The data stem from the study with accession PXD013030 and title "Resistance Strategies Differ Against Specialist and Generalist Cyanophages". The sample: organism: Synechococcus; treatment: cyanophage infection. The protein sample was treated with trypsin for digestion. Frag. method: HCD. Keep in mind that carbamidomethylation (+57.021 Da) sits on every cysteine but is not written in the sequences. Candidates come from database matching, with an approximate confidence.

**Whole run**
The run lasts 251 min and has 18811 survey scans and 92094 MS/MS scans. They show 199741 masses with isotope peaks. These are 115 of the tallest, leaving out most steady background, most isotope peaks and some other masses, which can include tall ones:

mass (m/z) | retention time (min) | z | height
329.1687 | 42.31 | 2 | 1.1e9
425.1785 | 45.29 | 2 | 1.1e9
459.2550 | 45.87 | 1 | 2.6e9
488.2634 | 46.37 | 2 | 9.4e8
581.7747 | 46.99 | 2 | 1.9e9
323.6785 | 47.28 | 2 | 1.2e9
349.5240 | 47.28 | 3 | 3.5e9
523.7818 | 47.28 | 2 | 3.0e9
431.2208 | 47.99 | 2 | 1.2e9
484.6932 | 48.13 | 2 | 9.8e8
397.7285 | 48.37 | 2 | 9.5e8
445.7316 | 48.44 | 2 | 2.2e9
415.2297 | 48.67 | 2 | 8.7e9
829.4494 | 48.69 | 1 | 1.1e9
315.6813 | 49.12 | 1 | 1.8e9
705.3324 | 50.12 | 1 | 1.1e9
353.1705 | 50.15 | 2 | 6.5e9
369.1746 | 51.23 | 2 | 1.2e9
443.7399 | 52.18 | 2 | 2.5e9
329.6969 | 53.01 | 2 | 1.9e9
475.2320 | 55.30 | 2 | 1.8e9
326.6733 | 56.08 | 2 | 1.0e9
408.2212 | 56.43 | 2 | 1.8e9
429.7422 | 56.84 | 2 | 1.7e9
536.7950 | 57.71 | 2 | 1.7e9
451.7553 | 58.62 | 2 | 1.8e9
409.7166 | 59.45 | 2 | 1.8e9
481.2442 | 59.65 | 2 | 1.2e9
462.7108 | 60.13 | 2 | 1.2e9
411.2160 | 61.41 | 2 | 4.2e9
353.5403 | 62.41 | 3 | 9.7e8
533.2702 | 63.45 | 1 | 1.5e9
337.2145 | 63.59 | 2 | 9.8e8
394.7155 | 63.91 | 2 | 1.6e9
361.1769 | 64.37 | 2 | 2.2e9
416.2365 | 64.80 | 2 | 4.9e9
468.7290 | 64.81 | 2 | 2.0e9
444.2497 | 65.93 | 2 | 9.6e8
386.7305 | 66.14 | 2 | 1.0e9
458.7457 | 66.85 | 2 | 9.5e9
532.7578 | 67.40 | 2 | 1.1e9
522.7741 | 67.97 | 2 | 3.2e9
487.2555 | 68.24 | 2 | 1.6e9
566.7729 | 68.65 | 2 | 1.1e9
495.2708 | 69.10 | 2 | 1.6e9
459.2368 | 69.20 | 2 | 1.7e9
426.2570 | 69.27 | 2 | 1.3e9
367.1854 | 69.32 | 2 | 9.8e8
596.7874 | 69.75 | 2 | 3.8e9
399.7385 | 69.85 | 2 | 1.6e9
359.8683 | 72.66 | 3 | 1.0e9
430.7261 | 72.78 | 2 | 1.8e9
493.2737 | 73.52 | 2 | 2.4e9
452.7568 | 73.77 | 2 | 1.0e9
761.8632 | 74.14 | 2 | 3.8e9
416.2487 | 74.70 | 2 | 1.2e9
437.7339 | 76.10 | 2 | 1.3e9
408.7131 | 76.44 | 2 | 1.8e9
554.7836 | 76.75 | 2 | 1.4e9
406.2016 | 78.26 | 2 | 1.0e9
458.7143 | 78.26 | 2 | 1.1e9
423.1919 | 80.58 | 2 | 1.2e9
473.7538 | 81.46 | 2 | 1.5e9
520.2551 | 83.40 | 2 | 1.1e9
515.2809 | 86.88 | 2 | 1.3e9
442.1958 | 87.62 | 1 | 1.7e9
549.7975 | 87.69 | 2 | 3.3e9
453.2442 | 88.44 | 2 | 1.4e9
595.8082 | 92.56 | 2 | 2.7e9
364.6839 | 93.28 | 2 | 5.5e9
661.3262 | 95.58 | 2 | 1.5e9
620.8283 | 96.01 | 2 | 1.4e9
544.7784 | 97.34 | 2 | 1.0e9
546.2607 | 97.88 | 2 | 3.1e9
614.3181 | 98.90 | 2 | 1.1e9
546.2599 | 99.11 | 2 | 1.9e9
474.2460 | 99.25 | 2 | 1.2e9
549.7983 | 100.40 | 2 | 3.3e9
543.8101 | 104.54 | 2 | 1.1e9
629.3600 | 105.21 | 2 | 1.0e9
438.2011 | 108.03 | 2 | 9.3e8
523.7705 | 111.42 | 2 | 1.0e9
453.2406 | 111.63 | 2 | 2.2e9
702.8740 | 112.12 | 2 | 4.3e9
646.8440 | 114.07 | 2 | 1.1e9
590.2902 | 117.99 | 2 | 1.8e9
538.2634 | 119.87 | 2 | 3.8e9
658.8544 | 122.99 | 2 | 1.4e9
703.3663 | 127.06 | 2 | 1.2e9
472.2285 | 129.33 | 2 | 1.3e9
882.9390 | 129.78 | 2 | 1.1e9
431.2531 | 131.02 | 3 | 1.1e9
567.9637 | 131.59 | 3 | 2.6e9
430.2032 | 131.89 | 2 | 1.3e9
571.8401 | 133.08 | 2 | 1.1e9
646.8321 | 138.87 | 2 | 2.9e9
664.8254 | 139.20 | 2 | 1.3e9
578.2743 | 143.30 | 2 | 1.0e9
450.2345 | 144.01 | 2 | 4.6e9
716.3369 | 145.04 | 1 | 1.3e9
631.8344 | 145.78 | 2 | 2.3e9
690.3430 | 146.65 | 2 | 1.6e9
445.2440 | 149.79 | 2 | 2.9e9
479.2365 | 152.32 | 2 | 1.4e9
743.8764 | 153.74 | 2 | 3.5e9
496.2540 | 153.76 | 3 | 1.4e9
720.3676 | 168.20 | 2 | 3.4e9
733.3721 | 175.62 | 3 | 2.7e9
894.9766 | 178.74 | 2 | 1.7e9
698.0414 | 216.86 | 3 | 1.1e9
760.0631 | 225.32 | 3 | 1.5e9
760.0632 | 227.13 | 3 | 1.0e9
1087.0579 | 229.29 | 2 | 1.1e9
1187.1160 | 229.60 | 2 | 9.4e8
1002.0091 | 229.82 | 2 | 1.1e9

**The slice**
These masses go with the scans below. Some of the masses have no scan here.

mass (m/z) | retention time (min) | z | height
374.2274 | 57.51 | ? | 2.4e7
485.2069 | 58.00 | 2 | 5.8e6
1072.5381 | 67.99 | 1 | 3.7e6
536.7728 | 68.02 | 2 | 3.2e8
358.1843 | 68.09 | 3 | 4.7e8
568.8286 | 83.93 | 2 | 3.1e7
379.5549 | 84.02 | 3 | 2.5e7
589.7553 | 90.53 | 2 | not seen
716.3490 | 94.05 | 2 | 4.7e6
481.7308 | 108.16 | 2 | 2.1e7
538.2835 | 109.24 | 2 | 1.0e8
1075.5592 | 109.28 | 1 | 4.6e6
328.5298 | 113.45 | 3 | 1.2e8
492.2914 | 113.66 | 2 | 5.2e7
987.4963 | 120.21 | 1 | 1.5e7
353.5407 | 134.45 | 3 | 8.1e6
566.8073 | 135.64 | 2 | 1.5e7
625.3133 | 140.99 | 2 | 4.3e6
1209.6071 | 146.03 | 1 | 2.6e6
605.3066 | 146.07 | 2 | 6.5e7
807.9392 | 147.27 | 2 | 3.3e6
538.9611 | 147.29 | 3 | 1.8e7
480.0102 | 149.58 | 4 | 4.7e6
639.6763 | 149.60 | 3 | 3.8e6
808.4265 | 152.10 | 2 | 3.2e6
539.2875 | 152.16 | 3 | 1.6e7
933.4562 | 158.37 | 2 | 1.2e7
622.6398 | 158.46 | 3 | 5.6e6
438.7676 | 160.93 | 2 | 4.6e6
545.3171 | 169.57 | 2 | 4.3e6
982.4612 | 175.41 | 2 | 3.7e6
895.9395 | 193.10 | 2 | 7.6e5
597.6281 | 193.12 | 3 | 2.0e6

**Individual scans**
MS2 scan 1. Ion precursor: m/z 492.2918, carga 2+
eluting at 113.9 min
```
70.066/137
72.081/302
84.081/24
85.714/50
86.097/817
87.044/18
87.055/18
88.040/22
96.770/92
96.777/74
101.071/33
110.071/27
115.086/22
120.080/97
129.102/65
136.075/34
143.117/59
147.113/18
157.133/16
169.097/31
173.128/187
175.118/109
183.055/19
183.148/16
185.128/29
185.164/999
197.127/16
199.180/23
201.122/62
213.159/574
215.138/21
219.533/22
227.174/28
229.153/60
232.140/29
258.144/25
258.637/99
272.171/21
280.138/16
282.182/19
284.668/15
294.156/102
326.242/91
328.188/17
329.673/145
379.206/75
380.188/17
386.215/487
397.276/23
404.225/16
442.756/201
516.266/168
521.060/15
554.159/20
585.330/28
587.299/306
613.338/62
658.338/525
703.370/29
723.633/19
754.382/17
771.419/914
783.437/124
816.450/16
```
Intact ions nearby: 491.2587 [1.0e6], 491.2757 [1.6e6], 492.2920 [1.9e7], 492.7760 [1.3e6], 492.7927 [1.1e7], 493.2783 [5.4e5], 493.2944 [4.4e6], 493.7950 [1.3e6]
Best hit: VLLAAHFGR
Estimated probability: 0.99
Labelled peaks: 72.081 [immonium V], 86.097 [immonium L/I], 110.071 [immonium H], 120.080 [immonium F], 157.133 [int LA-CO], 175.118 [y1], 185.128 [int LA], 185.164 [a2], 199.180 [int LL-CO], 213.159 [b2], 227.174 [int LL], 232.140 [y2], 258.637 [y4++], 280.138 [int AAH], 294.156 [y5++], 326.242 [b3], 329.673 [y6++], 379.206 [y3], 386.215 [y7++], 397.276 [b4], 442.756 [y8++], 516.266 [y4], 587.299 [y5], 658.338 [y6], 771.419 [y7]

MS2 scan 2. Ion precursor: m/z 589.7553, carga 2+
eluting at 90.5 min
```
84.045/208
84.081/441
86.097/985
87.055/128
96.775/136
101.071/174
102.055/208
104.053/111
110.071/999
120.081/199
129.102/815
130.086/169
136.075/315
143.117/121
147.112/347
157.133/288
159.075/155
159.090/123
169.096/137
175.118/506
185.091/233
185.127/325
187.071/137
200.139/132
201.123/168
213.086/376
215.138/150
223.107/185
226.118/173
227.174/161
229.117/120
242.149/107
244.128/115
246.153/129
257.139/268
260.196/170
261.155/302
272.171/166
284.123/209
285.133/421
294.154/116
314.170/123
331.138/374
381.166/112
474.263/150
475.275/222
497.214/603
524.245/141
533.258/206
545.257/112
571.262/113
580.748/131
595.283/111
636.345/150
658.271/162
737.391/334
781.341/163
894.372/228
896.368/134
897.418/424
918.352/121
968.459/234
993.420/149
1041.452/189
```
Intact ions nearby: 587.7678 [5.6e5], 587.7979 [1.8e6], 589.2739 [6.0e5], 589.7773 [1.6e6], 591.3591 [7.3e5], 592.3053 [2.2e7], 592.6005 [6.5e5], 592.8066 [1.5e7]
Best hit: HFNMGAMENK
Estimated probability: 0.99
Labelled peaks: 84.045 [immonium E-H2O], 84.081 [immonium K-NH3], 87.055 [immonium N], 102.055 [immonium E], 104.053 [immonium M], 110.071 [immonium H], 120.081 [immonium F], 129.102 [y1-H2O], 130.086 [y1-NH3], 147.112 [y1], 244.128 [y2-NH3], 257.139 [a2], 261.155 [y2], 285.133 [b2], 381.166 [b3-H2O], 580.748 [precursor-H2O++], 658.271 [b6], 894.372 [y8], 918.352 [b8], 1041.452 [y9]

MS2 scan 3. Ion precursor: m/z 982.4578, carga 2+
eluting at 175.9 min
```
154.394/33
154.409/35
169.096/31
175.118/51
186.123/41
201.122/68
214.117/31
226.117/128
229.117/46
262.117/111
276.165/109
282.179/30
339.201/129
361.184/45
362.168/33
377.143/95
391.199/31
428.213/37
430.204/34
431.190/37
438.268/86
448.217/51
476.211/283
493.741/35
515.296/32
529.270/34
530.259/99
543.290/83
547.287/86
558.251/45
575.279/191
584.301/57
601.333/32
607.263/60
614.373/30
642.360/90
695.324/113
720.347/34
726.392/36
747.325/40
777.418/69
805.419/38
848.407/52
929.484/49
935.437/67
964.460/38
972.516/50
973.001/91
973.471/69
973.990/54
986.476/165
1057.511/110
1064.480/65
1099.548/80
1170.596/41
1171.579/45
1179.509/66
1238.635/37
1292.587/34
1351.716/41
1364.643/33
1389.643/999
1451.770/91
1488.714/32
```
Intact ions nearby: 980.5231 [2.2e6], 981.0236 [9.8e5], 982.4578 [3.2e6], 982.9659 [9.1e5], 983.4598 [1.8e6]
Best hit: VDFNVPLDDTGAITDDTR
Estimated probability: 0.90
Labelled peaks: 175.118 [y1], 186.123 [int NV-CO], 201.122 [int LD-CO], 214.117 [int NV], 229.117 [int LD], 262.117 [int FN], 276.165 [y2], 361.184 [int FNV], 362.168 [b3], 377.143 [int DFN], 448.217 [a4], 476.211 [b4], 547.287 [a5], 558.251 [b5-NH3], 575.279 [b5], 607.263 [y5], 695.324 [y13++], 720.347 [y6], 848.407 [y8], 1064.480 [y10], 1179.509 [y11], 1292.587 [y12], 1389.643 [y13], 1488.714 [y14]

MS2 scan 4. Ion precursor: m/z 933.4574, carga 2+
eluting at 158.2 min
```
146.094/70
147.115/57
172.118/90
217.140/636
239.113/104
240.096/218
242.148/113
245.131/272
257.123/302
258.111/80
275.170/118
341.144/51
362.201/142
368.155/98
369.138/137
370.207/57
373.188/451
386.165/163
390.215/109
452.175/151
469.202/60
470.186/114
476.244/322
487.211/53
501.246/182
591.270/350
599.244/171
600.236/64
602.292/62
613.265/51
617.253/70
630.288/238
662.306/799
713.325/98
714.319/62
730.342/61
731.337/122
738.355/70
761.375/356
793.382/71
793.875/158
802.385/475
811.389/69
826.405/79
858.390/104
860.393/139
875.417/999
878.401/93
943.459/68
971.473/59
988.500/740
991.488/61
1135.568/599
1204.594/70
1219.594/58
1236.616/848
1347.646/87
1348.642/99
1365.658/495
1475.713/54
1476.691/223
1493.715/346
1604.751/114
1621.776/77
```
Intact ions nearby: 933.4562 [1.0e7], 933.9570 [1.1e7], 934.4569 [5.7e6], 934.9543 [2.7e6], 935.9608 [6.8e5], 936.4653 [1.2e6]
Best hit: MIQQETFLNVADNSGAK
Estimated probability: 0.99
Labelled peaks: 242.148 [int IQ], 245.131 [b2], 257.123 [int QQ], 275.170 [y3], 362.201 [y4], 368.155 [int QQE-H2O], 370.207 [int IQQ], 373.188 [b3], 386.165 [int QQE], 476.244 [y5], 487.211 [int QQET], 501.246 [b4], 591.270 [y6], 602.292 [a5], 613.265 [b5-NH3], 630.288 [b5], 662.306 [y7], 713.325 [b6-H2O], 731.337 [b6], 738.355 [y14-H2O++], 761.375 [y8], 802.385 [y15-H2O++], 811.389 [y15++], 858.390 [y9-NH3], 860.393 [b7-H2O], 875.417 [y9], 878.401 [b7], 971.473 [y10-NH3], 988.500 [y10], 991.488 [b8], 1135.568 [y11], 1204.594 [b10], 1219.594 [y12-NH3], 1236.616 [y12], 1347.646 [y13-H2O], 1348.642 [y13-NH3], 1365.658 [y13], 1475.713 [y14-H2O], 1476.691 [y14-NH3], 1493.715 [y14], 1604.751 [y15-NH3], 1621.776 [y15]

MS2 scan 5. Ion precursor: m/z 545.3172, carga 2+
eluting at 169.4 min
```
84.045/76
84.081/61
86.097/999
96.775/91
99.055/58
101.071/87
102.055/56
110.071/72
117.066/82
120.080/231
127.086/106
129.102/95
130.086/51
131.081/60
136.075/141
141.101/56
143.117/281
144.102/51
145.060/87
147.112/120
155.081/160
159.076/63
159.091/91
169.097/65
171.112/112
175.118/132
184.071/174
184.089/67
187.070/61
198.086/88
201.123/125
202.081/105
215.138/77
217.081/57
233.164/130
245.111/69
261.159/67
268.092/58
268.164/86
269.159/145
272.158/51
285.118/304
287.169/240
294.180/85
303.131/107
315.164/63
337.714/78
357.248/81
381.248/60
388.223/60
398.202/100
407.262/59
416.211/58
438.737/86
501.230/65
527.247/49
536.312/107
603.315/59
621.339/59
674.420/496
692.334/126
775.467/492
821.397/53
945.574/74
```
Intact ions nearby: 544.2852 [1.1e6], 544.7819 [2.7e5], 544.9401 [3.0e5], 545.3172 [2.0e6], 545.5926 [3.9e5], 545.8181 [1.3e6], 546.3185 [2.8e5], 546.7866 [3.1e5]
Best hit: GSGITPGLLFK
Estimated probability: 0.99
Labelled peaks: 84.081 [immonium K-NH3], 86.097 [immonium L/I], 117.066 [a2], 120.080 [immonium F], 127.086 [int PG-CO], 129.102 [y1-H2O], 130.086 [y1-NH3], 143.117 [int GI-CO], 145.060 [b2], 147.112 [y1], 155.081 [int PG], 171.112 [int GI], 184.071 [b3-H2O], 202.081 [b3], 215.138 [int IT], 233.164 [int LF-CO], 261.159 [int LF], 268.164 [int PGL], 272.158 [int GIT], 287.169 [a4], 294.180 [y2], 315.164 [b4], 337.714 [y6++], 381.248 [int PGLL], 398.202 [b5-H2O], 407.262 [y3], 416.211 [b5], 536.312 [precursor-H2O++], 674.420 [y6], 775.467 [y7], 945.574 [y9]

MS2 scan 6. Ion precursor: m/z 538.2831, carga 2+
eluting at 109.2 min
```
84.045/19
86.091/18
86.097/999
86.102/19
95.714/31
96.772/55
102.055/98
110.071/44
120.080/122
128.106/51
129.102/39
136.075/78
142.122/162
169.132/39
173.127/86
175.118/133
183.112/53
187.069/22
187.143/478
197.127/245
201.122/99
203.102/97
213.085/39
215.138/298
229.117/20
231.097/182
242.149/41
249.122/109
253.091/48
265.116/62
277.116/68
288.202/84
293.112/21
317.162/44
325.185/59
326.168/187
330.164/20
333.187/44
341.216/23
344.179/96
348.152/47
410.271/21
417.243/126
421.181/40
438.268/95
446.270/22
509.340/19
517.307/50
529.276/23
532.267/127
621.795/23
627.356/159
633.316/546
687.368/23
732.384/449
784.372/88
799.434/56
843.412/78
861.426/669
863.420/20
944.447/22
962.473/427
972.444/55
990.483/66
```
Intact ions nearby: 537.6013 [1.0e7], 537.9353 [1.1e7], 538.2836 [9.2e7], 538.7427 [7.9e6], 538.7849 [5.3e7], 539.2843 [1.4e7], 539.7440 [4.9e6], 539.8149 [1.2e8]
Best hit: ITEVTDELR
Estimated probability: 0.99
Labelled peaks: 84.045 [immonium E-H2O], 86.097 [immonium L/I], 102.055 [immonium E], 173.127 [int VT-CO], 175.118 [y1], 183.112 [int VT-H2O], 187.143 [a2], 197.127 [b2-H2O], 201.122 [int VT], 203.102 [int TE-CO], 213.085 [int TE-H2O], 215.138 [b2], 229.117 [int EV], 231.097 [int TE], 288.202 [y2], 317.162 [y5++], 326.168 [b3-H2O], 330.164 [int TEV], 344.179 [b3], 417.243 [y3], 529.276 [precursor-H2O++], 532.267 [y4], 633.316 [y5], 732.384 [y6], 843.412 [y7-H2O], 861.426 [y7], 962.473 [y8]

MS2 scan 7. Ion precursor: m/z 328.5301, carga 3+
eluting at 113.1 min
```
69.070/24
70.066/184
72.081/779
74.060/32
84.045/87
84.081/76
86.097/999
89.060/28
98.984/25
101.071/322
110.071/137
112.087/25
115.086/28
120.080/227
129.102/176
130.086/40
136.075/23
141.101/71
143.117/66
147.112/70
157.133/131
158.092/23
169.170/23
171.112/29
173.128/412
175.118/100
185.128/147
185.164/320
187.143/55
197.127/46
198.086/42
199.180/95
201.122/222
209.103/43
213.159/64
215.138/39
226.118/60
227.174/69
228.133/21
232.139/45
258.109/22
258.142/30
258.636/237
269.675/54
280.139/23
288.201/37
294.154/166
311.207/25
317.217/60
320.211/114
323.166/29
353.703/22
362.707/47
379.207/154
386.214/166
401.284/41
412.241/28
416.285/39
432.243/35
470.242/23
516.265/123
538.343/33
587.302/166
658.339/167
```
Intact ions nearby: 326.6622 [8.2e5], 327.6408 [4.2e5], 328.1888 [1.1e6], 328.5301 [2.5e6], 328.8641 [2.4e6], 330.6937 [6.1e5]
The same neutral mass as scan 1, in a different charge state. Recurring here: scan 1's y2, y3, y4, y4++, y5, y5++, y6 and y7++.
Best hit: VLLAAHFGR
Estimated probability: 0.99
Labelled peaks: 72.081 [immonium V], 86.097 [immonium L/I], 110.071 [immonium H], 112.087 [immonium R-NH3], 120.080 [immonium F], 157.133 [int LA-CO], 158.092 [y1-NH3], 175.118 [y1], 185.128 [int LA], 185.164 [a2], 199.180 [int LL-CO], 209.103 [int AH], 213.159 [b2], 227.174 [int LL], 232.139 [y2], 258.636 [y4++], 280.139 [int AAH], 294.154 [y5++], 379.207 [y3], 386.214 [y7++], 516.265 [y4], 587.302 [y5], 658.339 [y6]

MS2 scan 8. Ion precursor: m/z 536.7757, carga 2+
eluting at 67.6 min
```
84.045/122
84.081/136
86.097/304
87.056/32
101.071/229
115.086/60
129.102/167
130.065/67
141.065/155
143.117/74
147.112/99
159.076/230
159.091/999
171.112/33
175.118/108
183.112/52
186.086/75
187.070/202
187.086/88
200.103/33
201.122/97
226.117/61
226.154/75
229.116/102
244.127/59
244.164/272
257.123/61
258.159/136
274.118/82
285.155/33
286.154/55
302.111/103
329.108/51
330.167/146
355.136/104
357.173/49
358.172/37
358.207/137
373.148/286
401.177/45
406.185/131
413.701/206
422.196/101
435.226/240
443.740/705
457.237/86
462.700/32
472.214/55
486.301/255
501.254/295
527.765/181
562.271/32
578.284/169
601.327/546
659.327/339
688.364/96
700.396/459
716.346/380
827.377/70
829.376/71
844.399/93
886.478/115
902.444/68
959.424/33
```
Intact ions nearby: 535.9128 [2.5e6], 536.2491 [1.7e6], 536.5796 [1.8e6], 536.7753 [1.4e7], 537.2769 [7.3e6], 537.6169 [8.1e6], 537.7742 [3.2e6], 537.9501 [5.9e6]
Best hit: ADWVDKNPK
Estimated probability: 0.99
Labelled peaks: 84.081 [immonium K-NH3], 87.056 [immonium N], 129.102 [y1-H2O], 147.112 [y1], 159.076 [a2], 159.091 [immonium W], 187.070 [b2], 226.154 [y2-H2O], 244.127 [int DK], 244.164 [y2], 258.159 [int WV-CO], 274.118 [int DW-CO], 286.154 [int WV], 302.111 [int DW], 355.136 [b3-H2O], 358.172 [b6++], 358.207 [y3], 373.148 [b3], 401.177 [int DWV], 406.185 [b7-H2O++], 435.226 [y7-NH3++], 443.740 [y7++], 457.237 [int VDKN], 472.214 [b4], 486.301 [y4], 501.254 [y8++], 527.765 [precursor-H2O++], 601.327 [y5], 700.396 [y6], 829.376 [b7], 886.478 [y7]

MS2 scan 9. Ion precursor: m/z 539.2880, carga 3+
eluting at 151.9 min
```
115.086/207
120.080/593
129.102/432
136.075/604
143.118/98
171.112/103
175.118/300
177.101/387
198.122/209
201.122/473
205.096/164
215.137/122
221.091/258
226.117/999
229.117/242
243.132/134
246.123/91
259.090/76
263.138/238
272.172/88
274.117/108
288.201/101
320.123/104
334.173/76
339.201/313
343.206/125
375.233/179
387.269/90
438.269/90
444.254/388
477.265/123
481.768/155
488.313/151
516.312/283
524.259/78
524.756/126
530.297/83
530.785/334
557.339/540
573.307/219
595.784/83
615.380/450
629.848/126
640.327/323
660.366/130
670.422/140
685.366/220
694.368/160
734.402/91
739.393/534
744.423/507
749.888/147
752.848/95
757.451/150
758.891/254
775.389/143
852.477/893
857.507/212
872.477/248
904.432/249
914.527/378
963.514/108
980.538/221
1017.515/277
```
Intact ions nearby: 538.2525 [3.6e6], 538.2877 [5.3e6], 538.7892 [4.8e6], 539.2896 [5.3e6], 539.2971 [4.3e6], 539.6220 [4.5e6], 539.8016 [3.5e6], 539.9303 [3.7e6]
Best hit: VEEIKLEN(+0.98)GDISLR
Estimated probability: 0.99
Labelled peaks: 175.118 [y1], 201.122 [a2], 229.117 [b2], 288.201 [y2], 375.233 [y3], 488.313 [y4], 573.307 [y10++], 629.848 [y11++], 660.366 [y6], 685.366 [y12-H2O++], 694.368 [y12++], 749.888 [y13-H2O++], 758.891 [y13++], 775.389 [y7], 904.432 [y8], 1017.515 [y9]

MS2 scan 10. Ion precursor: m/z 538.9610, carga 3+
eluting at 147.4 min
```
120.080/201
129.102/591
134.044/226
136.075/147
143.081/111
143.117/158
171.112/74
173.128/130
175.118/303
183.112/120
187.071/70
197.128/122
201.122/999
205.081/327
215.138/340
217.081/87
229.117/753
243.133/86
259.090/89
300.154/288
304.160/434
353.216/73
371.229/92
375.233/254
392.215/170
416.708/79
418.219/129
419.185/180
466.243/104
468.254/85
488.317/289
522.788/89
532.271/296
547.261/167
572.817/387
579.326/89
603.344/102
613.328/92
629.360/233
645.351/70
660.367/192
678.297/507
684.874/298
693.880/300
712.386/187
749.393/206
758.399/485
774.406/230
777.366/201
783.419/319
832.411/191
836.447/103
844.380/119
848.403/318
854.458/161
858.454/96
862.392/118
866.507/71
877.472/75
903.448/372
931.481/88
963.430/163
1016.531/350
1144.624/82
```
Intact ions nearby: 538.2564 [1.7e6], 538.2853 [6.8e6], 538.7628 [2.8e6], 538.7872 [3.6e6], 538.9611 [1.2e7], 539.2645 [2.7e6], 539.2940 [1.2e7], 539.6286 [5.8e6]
Relative to scan 9, this peptide measures about 0.98 Da lighter. Recurring here: scan 9's b2, y1, y3, y4 and y6. Shifted by that mass, divided by the ion's charge: that scan's y7 to 774.406, y8 to 903.448, y9 to 1016.531, y10++ to 572.817, y11++ to 629.360.
Best hit: VEEIKLENGDISLR
Estimated probability: 0.99
Labelled peaks: 175.118 [y1], 201.122 [a2], 215.138 [int EI-CO], 229.117 [b2], 243.133 [int EI], 259.090 [int EE], 353.216 [int EIK-H2O], 371.229 [int EIK], 375.233 [y3], 488.317 [y4], 572.817 [y10++], 603.344 [y5], 629.360 [y11++], 660.367 [y6], 684.874 [y12-H2O++], 693.880 [y12++], 749.393 [y13-H2O++], 758.399 [y13++], 774.406 [y7], 903.448 [y8], 1016.531 [y9], 1144.624 [y10]

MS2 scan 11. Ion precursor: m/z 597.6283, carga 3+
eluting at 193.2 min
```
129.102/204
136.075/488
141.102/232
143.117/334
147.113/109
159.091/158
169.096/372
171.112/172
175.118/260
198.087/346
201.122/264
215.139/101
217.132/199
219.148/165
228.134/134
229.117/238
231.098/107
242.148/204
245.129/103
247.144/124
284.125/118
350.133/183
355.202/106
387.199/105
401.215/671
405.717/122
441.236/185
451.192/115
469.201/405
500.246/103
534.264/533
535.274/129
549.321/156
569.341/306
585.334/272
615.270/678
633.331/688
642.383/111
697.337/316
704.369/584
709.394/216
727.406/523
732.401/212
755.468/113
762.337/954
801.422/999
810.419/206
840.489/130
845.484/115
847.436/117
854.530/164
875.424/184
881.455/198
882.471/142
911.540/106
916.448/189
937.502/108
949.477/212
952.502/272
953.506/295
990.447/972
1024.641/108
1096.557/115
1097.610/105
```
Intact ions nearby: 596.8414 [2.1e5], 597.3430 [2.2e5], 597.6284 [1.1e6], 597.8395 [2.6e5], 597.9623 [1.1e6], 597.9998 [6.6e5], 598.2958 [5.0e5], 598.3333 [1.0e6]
Best hit: RIDDDFLDPAVFRPD
Estimated probability: 0.99
Labelled peaks: 231.098 [y2], 284.125 [int DPA], 387.199 [y3], 401.215 [y7++], 500.246 [b4], 534.264 [y4], 615.270 [b5], 633.331 [y5], 704.369 [y6], 762.337 [b6], 801.422 [y7], 875.424 [b7], 916.448 [y8], 990.447 [b8]

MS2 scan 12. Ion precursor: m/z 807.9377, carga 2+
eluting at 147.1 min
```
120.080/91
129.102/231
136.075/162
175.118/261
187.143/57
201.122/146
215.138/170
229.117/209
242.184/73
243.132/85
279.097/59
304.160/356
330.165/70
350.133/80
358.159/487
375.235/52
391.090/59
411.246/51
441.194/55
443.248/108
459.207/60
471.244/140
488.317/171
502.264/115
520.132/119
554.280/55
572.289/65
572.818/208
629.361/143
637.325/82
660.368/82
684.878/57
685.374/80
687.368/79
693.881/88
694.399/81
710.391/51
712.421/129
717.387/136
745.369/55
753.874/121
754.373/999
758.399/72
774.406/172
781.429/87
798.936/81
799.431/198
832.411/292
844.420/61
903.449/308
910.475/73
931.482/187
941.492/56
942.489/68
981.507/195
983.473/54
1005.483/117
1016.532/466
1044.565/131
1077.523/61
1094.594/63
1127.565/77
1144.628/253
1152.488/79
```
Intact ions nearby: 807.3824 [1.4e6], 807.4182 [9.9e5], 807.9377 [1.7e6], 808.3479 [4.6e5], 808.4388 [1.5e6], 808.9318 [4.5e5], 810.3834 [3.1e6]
Same neutral mass as scan 10, in a different charge state and at about the same time. The peaks in common include that scan's y7, y8, y9, y10, y10++, y11++, y12++ and y13++.
Best hit: VEEIKLENGDISLR
Estimated probability: 0.99
Labelled peaks: 175.118 [y1], 201.122 [a2], 215.138 [int EI-CO], 229.117 [b2], 242.184 [int IK], 243.132 [int EI], 330.165 [a3], 358.159 [b3], 375.235 [y3], 443.248 [a4], 471.244 [b4], 488.317 [y4], 572.818 [y10++], 629.361 [y11++], 660.368 [y6], 684.878 [y12-H2O++], 685.374 [y12-NH3++], 693.881 [y12++], 712.421 [b6], 758.399 [y13++], 774.406 [y7], 798.936 [precursor-H2O++], 903.449 [y8], 1016.532 [y9], 1144.628 [y10]

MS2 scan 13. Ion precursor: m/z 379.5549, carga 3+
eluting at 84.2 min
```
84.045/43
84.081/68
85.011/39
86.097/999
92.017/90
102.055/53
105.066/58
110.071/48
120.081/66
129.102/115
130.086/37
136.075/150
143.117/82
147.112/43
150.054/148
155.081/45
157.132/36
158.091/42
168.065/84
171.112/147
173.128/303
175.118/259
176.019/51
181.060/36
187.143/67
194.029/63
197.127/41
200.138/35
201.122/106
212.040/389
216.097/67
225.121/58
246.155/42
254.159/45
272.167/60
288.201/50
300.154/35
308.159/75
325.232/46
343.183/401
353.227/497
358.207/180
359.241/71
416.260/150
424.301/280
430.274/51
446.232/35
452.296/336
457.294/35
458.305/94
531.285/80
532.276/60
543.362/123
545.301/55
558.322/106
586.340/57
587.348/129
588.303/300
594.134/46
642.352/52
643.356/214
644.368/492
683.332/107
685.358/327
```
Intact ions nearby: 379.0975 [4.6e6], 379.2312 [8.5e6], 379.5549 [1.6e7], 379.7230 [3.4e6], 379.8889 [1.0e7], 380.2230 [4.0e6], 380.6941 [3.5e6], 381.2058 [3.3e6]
Best hit: RPVVPGDQLR
Estimated probability: 0.99
Labelled peaks: 84.045 [immonium Q-NH3], 86.097 [immonium L/I], 155.081 [int PG], 158.091 [y1-NH3], 175.118 [y1], 197.127 [int PV], 254.159 [b2], 288.201 [y2], 325.232 [a3], 343.183 [y6++], 353.227 [b3], 416.260 [y3], 424.301 [a4], 452.296 [b4], 531.285 [y4], 588.303 [y5], 685.358 [y6]

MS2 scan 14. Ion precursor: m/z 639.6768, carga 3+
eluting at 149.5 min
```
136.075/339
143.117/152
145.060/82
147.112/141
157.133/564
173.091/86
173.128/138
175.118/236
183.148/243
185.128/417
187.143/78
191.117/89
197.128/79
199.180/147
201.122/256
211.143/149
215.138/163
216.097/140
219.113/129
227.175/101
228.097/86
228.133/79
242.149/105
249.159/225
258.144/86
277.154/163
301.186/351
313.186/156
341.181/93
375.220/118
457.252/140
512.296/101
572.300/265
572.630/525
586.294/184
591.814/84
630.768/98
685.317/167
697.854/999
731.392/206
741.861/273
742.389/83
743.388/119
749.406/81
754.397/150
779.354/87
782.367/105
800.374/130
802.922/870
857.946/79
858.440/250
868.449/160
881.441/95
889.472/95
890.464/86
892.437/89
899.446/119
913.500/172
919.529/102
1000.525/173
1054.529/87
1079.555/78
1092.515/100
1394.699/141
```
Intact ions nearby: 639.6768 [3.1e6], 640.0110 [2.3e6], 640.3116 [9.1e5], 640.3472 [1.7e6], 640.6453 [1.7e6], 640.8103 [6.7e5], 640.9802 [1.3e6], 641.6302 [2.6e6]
Best hit: ALQPLPDKWHGLADVEK
Estimated probability: 0.99
Labelled peaks: 147.112 [y1], 157.133 [a2], 185.128 [b2], 242.149 [int GLA], 258.144 [y2-H2O], 313.186 [b3], 341.181 [int PDK], 375.220 [y3], 591.814 [y10++], 697.854 [y12++], 731.392 [y7], 754.397 [y13++], 802.922 [y14++], 857.946 [y15-H2O++], 858.440 [y15-NH3++], 868.449 [y8], 1054.529 [y9], 1394.699 [y12]

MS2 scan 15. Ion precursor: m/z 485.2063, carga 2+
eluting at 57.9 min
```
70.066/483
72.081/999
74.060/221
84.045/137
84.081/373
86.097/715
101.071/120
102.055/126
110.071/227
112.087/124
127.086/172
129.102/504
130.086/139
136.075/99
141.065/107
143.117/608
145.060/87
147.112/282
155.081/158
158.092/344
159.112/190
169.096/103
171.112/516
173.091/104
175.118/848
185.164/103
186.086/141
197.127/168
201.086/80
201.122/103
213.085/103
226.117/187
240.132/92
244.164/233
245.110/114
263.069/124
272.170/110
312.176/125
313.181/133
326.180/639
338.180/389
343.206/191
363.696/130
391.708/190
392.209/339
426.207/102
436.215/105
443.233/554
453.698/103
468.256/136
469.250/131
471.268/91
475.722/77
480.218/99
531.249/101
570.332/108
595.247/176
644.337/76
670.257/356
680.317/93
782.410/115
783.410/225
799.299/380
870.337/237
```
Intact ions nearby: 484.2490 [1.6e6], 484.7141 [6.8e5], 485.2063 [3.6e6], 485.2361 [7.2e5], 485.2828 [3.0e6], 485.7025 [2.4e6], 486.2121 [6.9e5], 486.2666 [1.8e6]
Best hit: VAEGCDYR
Estimated probability: 0.98
Labelled peaks: 72.081 [immonium V], 84.045 [immonium E-H2O], 102.055 [immonium E], 112.087 [immonium R-NH3], 136.075 [immonium Y], 143.117 [a2], 158.092 [y1-NH3], 171.112 [b2], 175.118 [y1], 338.180 [y2], 670.257 [y5], 799.299 [y6], 870.337 [y7]

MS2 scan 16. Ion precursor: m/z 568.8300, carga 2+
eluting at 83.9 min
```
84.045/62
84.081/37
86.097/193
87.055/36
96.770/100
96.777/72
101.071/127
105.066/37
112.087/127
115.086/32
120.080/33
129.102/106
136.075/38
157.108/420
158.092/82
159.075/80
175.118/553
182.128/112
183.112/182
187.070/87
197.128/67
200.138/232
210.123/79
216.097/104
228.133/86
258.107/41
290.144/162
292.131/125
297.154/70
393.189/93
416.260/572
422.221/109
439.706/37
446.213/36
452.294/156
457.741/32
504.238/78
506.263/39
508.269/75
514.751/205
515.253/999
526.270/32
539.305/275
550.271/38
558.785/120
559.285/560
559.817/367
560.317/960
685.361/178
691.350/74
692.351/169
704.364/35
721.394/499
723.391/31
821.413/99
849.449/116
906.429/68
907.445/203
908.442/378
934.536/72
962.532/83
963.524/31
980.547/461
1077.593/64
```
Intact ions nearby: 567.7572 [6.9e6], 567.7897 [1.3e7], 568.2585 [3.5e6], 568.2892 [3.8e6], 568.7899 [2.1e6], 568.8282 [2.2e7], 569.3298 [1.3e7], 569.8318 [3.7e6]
The same neutral mass as scan 13, at another charge and at about the same time. Shared peaks include scan 13's b4, y1, y3 and y6.
Best hit: RPVVPGDQLR
Estimated probability: 0.99
Labelled peaks: 84.045 [immonium Q-NH3], 86.097 [immonium L/I], 101.071 [immonium Q], 112.087 [immonium R-NH3], 157.108 [y1-H2O], 158.092 [y1-NH3], 175.118 [y1], 416.260 [y3], 452.294 [b4], 559.817 [precursor-H2O++], 560.317 [precursor-NH3++], 685.361 [y6], 704.364 [b7-NH3], 721.394 [b7], 849.449 [b8], 934.536 [a9], 962.532 [b9], 963.524 [y9-NH3], 980.547 [y9]

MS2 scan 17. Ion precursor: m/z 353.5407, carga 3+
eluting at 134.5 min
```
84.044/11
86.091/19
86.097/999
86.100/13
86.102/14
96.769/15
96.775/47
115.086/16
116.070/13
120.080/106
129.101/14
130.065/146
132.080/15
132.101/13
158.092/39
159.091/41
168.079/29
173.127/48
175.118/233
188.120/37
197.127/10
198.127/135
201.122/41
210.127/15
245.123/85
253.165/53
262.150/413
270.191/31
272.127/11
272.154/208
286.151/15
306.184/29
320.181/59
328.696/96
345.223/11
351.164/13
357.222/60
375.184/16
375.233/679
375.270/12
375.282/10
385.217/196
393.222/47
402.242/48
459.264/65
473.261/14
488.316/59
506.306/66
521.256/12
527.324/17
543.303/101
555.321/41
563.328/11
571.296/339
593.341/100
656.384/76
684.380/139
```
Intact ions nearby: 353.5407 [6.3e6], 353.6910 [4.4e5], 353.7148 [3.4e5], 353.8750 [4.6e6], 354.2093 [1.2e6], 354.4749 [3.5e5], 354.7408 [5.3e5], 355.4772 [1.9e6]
Best hit: LRDWLISR
Estimated probability: 0.99
Labelled peaks: 86.097 [immonium L/I], 158.092 [y1-NH3], 159.091 [immonium W], 173.127 [int IS-CO], 175.118 [y1], 188.120 [y3++], 201.122 [int IS], 245.123 [y2-NH3], 253.165 [b2-NH3], 262.150 [y2], 270.191 [b2], 286.151 [b4++], 328.696 [y5-H2O++], 357.222 [a3], 375.233 [y3], 385.217 [b3], 473.261 [y7++], 488.316 [y4], 543.303 [a4], 571.296 [b4], 656.384 [y5-H2O], 684.380 [b5]

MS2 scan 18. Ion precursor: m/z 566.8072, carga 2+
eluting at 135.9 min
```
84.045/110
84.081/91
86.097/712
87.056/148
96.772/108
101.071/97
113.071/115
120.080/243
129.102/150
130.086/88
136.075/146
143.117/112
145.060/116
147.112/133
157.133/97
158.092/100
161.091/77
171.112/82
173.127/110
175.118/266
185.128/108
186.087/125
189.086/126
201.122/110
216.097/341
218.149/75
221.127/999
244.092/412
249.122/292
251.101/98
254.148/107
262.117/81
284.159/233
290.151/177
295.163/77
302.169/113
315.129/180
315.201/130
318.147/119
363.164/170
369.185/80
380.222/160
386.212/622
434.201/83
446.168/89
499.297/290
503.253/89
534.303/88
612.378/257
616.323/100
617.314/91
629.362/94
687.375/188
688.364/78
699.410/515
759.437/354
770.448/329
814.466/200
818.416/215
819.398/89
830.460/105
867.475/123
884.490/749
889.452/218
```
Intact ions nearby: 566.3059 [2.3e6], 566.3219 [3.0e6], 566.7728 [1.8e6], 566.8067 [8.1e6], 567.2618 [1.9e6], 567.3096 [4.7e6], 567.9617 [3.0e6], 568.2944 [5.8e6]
Best hit: TFNASLIPNR
Estimated probability: 0.99
Labelled peaks: 86.097 [immonium L/I], 87.056 [immonium N], 120.080 [immonium F], 158.092 [y1-NH3], 173.127 [int SL-CO], 175.118 [y1], 186.087 [int NA], 201.122 [int SL], 221.127 [a2], 249.122 [b2], 262.117 [int FN], 363.164 [b3], 369.185 [y3-NH3], 386.212 [y3], 434.201 [b4], 499.297 [y4], 612.378 [y5], 699.410 [y6], 770.448 [y7], 884.490 [y8]

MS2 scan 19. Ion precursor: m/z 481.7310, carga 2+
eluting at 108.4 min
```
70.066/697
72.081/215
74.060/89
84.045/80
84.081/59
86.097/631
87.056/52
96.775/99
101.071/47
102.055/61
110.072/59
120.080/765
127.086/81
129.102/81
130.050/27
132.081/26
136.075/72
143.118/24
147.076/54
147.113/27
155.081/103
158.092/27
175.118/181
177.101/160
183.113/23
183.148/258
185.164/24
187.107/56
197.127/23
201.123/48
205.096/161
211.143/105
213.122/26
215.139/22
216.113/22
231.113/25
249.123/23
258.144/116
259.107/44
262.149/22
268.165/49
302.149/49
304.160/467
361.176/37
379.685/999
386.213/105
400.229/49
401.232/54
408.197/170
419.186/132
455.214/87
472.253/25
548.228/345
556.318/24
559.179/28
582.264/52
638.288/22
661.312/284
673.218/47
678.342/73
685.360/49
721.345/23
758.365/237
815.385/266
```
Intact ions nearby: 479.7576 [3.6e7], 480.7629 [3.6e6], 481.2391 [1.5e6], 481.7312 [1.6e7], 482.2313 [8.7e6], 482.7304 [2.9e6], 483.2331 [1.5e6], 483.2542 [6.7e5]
Best hit: FGPLEDER
Estimated probability: 0.99
Labelled peaks: 70.066 [immonium P], 84.045 [immonium E-H2O], 86.097 [immonium L/I], 102.055 [immonium E], 120.080 [immonium F], 127.086 [int GP-CO], 155.081 [int GP], 158.092 [y1-NH3], 175.118 [y1], 177.101 [a2], 183.148 [int PL-CO], 205.096 [b2], 211.143 [int PL], 268.165 [int GPL], 302.149 [b3], 304.160 [y2], 379.685 [y6++], 408.197 [y7++], 419.186 [y3], 455.214 [int PLED], 548.228 [y4], 661.312 [y5], 758.365 [y6], 815.385 [y7]

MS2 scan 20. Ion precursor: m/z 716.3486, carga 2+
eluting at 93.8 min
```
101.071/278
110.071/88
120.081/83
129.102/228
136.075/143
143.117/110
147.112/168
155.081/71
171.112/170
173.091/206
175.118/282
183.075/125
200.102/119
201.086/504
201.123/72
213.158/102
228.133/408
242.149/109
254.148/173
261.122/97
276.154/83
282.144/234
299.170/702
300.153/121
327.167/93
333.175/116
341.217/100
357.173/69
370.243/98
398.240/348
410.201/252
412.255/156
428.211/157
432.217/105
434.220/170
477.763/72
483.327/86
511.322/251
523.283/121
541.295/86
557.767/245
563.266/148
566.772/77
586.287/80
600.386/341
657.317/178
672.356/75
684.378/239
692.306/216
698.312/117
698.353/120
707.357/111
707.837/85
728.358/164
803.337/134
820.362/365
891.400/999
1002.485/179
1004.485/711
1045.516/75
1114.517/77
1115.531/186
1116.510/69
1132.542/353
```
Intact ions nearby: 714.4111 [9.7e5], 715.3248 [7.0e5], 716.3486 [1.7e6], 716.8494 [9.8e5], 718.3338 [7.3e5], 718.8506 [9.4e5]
Best hit: EAVQLAQEETGEK
Estimated probability: 0.99
Labelled peaks: 101.071 [immonium Q], 129.102 [y1-H2O], 143.117 [int AV-CO], 147.112 [y1], 171.112 [int AV], 173.091 [a2], 183.075 [b2-H2O], 200.102 [int AQ], 201.086 [b2], 228.133 [int VQ], 242.149 [int QL], 276.154 [y2], 282.144 [b3-H2O], 299.170 [int AVQ], 300.153 [b3], 333.175 [y3], 341.217 [int VQL], 410.201 [b4-H2O], 412.255 [int AVQL], 428.211 [b4], 434.220 [y4], 523.283 [b5-H2O], 541.295 [b5], 557.767 [y10-H2O++], 563.266 [y5], 566.772 [y10++], 692.306 [y6], 707.837 [precursor-NH3++], 803.337 [y7-NH3], 820.362 [y7], 891.400 [y8], 1004.485 [y9], 1132.542 [y10]

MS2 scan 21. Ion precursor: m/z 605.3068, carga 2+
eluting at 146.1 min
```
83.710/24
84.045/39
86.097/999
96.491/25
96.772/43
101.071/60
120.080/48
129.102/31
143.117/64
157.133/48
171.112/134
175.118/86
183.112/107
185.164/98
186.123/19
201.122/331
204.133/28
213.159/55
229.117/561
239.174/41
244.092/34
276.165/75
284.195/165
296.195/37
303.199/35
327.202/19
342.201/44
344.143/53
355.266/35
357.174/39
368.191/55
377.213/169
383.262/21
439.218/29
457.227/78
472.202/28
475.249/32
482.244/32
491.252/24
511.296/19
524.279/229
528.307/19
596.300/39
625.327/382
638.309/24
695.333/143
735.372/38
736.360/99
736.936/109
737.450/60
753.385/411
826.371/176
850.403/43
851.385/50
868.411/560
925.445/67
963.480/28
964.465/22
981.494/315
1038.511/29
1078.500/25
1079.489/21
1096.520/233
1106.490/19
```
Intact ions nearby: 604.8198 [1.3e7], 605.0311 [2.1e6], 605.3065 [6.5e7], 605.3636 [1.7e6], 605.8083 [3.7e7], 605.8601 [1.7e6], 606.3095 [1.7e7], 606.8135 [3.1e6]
Best hit: LDLDQTFTTR
Estimated probability: 0.99
Labelled peaks: 84.045 [immonium Q-NH3], 86.097 [immonium L/I], 101.071 [immonium Q], 120.080 [immonium F], 175.118 [y1], 201.122 [a2], 229.117 [b2], 244.092 [int DQ], 276.165 [y2], 342.201 [b3], 344.143 [int DLD], 357.174 [int LDQ], 368.191 [y6-H2O++], 377.213 [y3], 439.218 [b4-H2O], 457.227 [b4], 472.202 [int DLDQ], 482.244 [y8-H2O++], 491.252 [y8++], 524.279 [y4], 596.300 [precursor-H2O++], 625.327 [y5], 735.372 [y6-H2O], 736.360 [y6-NH3], 753.385 [y6], 850.403 [y7-H2O], 851.385 [y7-NH3], 868.411 [y7], 963.480 [y8-H2O], 964.465 [y8-NH3], 981.494 [y8], 1079.489 [y9-NH3], 1096.520 [y9]

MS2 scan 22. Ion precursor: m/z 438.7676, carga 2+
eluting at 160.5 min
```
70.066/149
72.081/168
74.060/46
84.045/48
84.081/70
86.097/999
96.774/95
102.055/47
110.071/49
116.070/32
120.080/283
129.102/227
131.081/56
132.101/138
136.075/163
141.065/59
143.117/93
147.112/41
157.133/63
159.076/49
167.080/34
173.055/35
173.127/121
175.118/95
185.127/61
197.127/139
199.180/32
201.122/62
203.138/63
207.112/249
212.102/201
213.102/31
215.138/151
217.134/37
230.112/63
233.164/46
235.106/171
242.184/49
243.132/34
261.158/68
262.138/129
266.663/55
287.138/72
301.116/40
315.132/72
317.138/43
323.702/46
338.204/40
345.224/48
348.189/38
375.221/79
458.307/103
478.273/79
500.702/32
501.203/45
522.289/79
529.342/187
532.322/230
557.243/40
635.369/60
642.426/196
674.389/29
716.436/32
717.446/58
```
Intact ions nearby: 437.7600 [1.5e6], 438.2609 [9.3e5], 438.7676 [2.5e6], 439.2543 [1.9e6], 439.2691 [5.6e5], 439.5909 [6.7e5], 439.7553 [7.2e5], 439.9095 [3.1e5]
Best hit: AYLALLGR
Estimated probability: 0.98
Labelled peaks: 86.097 [immonium L/I], 136.075 [immonium Y], 175.118 [y1], 207.112 [a2], 235.106 [b2], 345.224 [y3], 348.189 [b3], 458.307 [y4], 529.342 [y5], 642.426 [y6]

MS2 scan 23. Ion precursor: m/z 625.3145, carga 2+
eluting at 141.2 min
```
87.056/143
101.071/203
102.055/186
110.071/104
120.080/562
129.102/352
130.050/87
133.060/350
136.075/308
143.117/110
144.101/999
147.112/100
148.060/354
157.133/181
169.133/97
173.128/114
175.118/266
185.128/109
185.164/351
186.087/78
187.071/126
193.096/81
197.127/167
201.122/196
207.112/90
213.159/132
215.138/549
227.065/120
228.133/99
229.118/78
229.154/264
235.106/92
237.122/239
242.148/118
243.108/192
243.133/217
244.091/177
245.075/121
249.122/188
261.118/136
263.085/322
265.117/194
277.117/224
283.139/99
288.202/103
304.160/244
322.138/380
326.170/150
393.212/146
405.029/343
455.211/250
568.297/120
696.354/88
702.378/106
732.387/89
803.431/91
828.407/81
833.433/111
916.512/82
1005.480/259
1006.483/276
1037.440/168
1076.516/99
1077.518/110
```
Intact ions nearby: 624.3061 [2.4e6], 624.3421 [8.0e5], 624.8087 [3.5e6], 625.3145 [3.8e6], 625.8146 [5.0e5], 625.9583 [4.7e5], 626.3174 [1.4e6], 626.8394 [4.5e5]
Best hit: FELKPSTIADE
Estimated probability: 0.99
Labelled peaks: 102.055 [immonium E], 120.080 [immonium F], 130.050 [y1-H2O], 148.060 [y1], 245.075 [y2-H2O], 249.122 [a2], 263.085 [y2], 277.117 [b2], 393.212 [b7-H2O++], 702.378 [b6], 803.431 [b7], 916.512 [b8]

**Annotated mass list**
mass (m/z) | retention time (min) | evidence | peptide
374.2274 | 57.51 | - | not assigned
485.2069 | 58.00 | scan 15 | VAEGCDYR
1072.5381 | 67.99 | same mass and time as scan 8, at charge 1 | ADWVDKNPK
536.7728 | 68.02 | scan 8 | ADWVDKNPK
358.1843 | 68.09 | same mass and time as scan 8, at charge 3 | ADWVDKNPK
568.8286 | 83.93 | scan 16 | RPVVPGDQLR
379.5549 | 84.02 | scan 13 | RPVVPGDQLR
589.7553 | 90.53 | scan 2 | HFNMGAMENK
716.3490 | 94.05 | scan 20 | EAVQLAQEETGEK
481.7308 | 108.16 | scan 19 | FGPLEDER
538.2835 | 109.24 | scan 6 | ITEVTDELR
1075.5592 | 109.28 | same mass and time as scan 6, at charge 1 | ITEVTDELR
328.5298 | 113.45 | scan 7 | VLLAAHFGR
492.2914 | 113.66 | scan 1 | VLLAAHFGR
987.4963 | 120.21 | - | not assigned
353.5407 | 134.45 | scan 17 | LRDWLISR
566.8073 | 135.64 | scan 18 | TFNASLIPNR
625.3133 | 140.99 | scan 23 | FELKPSTIADE
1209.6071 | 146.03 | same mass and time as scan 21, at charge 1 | LDLDQTFTTR
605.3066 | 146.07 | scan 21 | LDLDQTFTTR
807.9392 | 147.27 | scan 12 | VEEIKLENGDISLR
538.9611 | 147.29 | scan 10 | VEEIKLENGDISLR
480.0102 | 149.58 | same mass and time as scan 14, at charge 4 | ALQPLPDKWHGLADVEK
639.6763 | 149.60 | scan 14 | ALQPLPDKWHGLADVEK
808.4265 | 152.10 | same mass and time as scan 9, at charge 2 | VEEIKLEN(+0.98)GDISLR
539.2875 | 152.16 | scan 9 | VEEIKLEN(+0.98)GDISLR
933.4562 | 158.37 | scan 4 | MIQQETFLNVADNSGAK
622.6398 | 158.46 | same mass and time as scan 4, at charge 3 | MIQQETFLNVADNSGAK
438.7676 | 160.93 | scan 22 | AYLALLGR
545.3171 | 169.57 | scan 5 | GSGITPGLLFK
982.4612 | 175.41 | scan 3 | VDFNVPLDDTGAITDDTR
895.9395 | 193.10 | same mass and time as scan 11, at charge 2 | RIDDDFLDPAVFRPD
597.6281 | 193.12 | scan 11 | RIDDDFLDPAVFRPD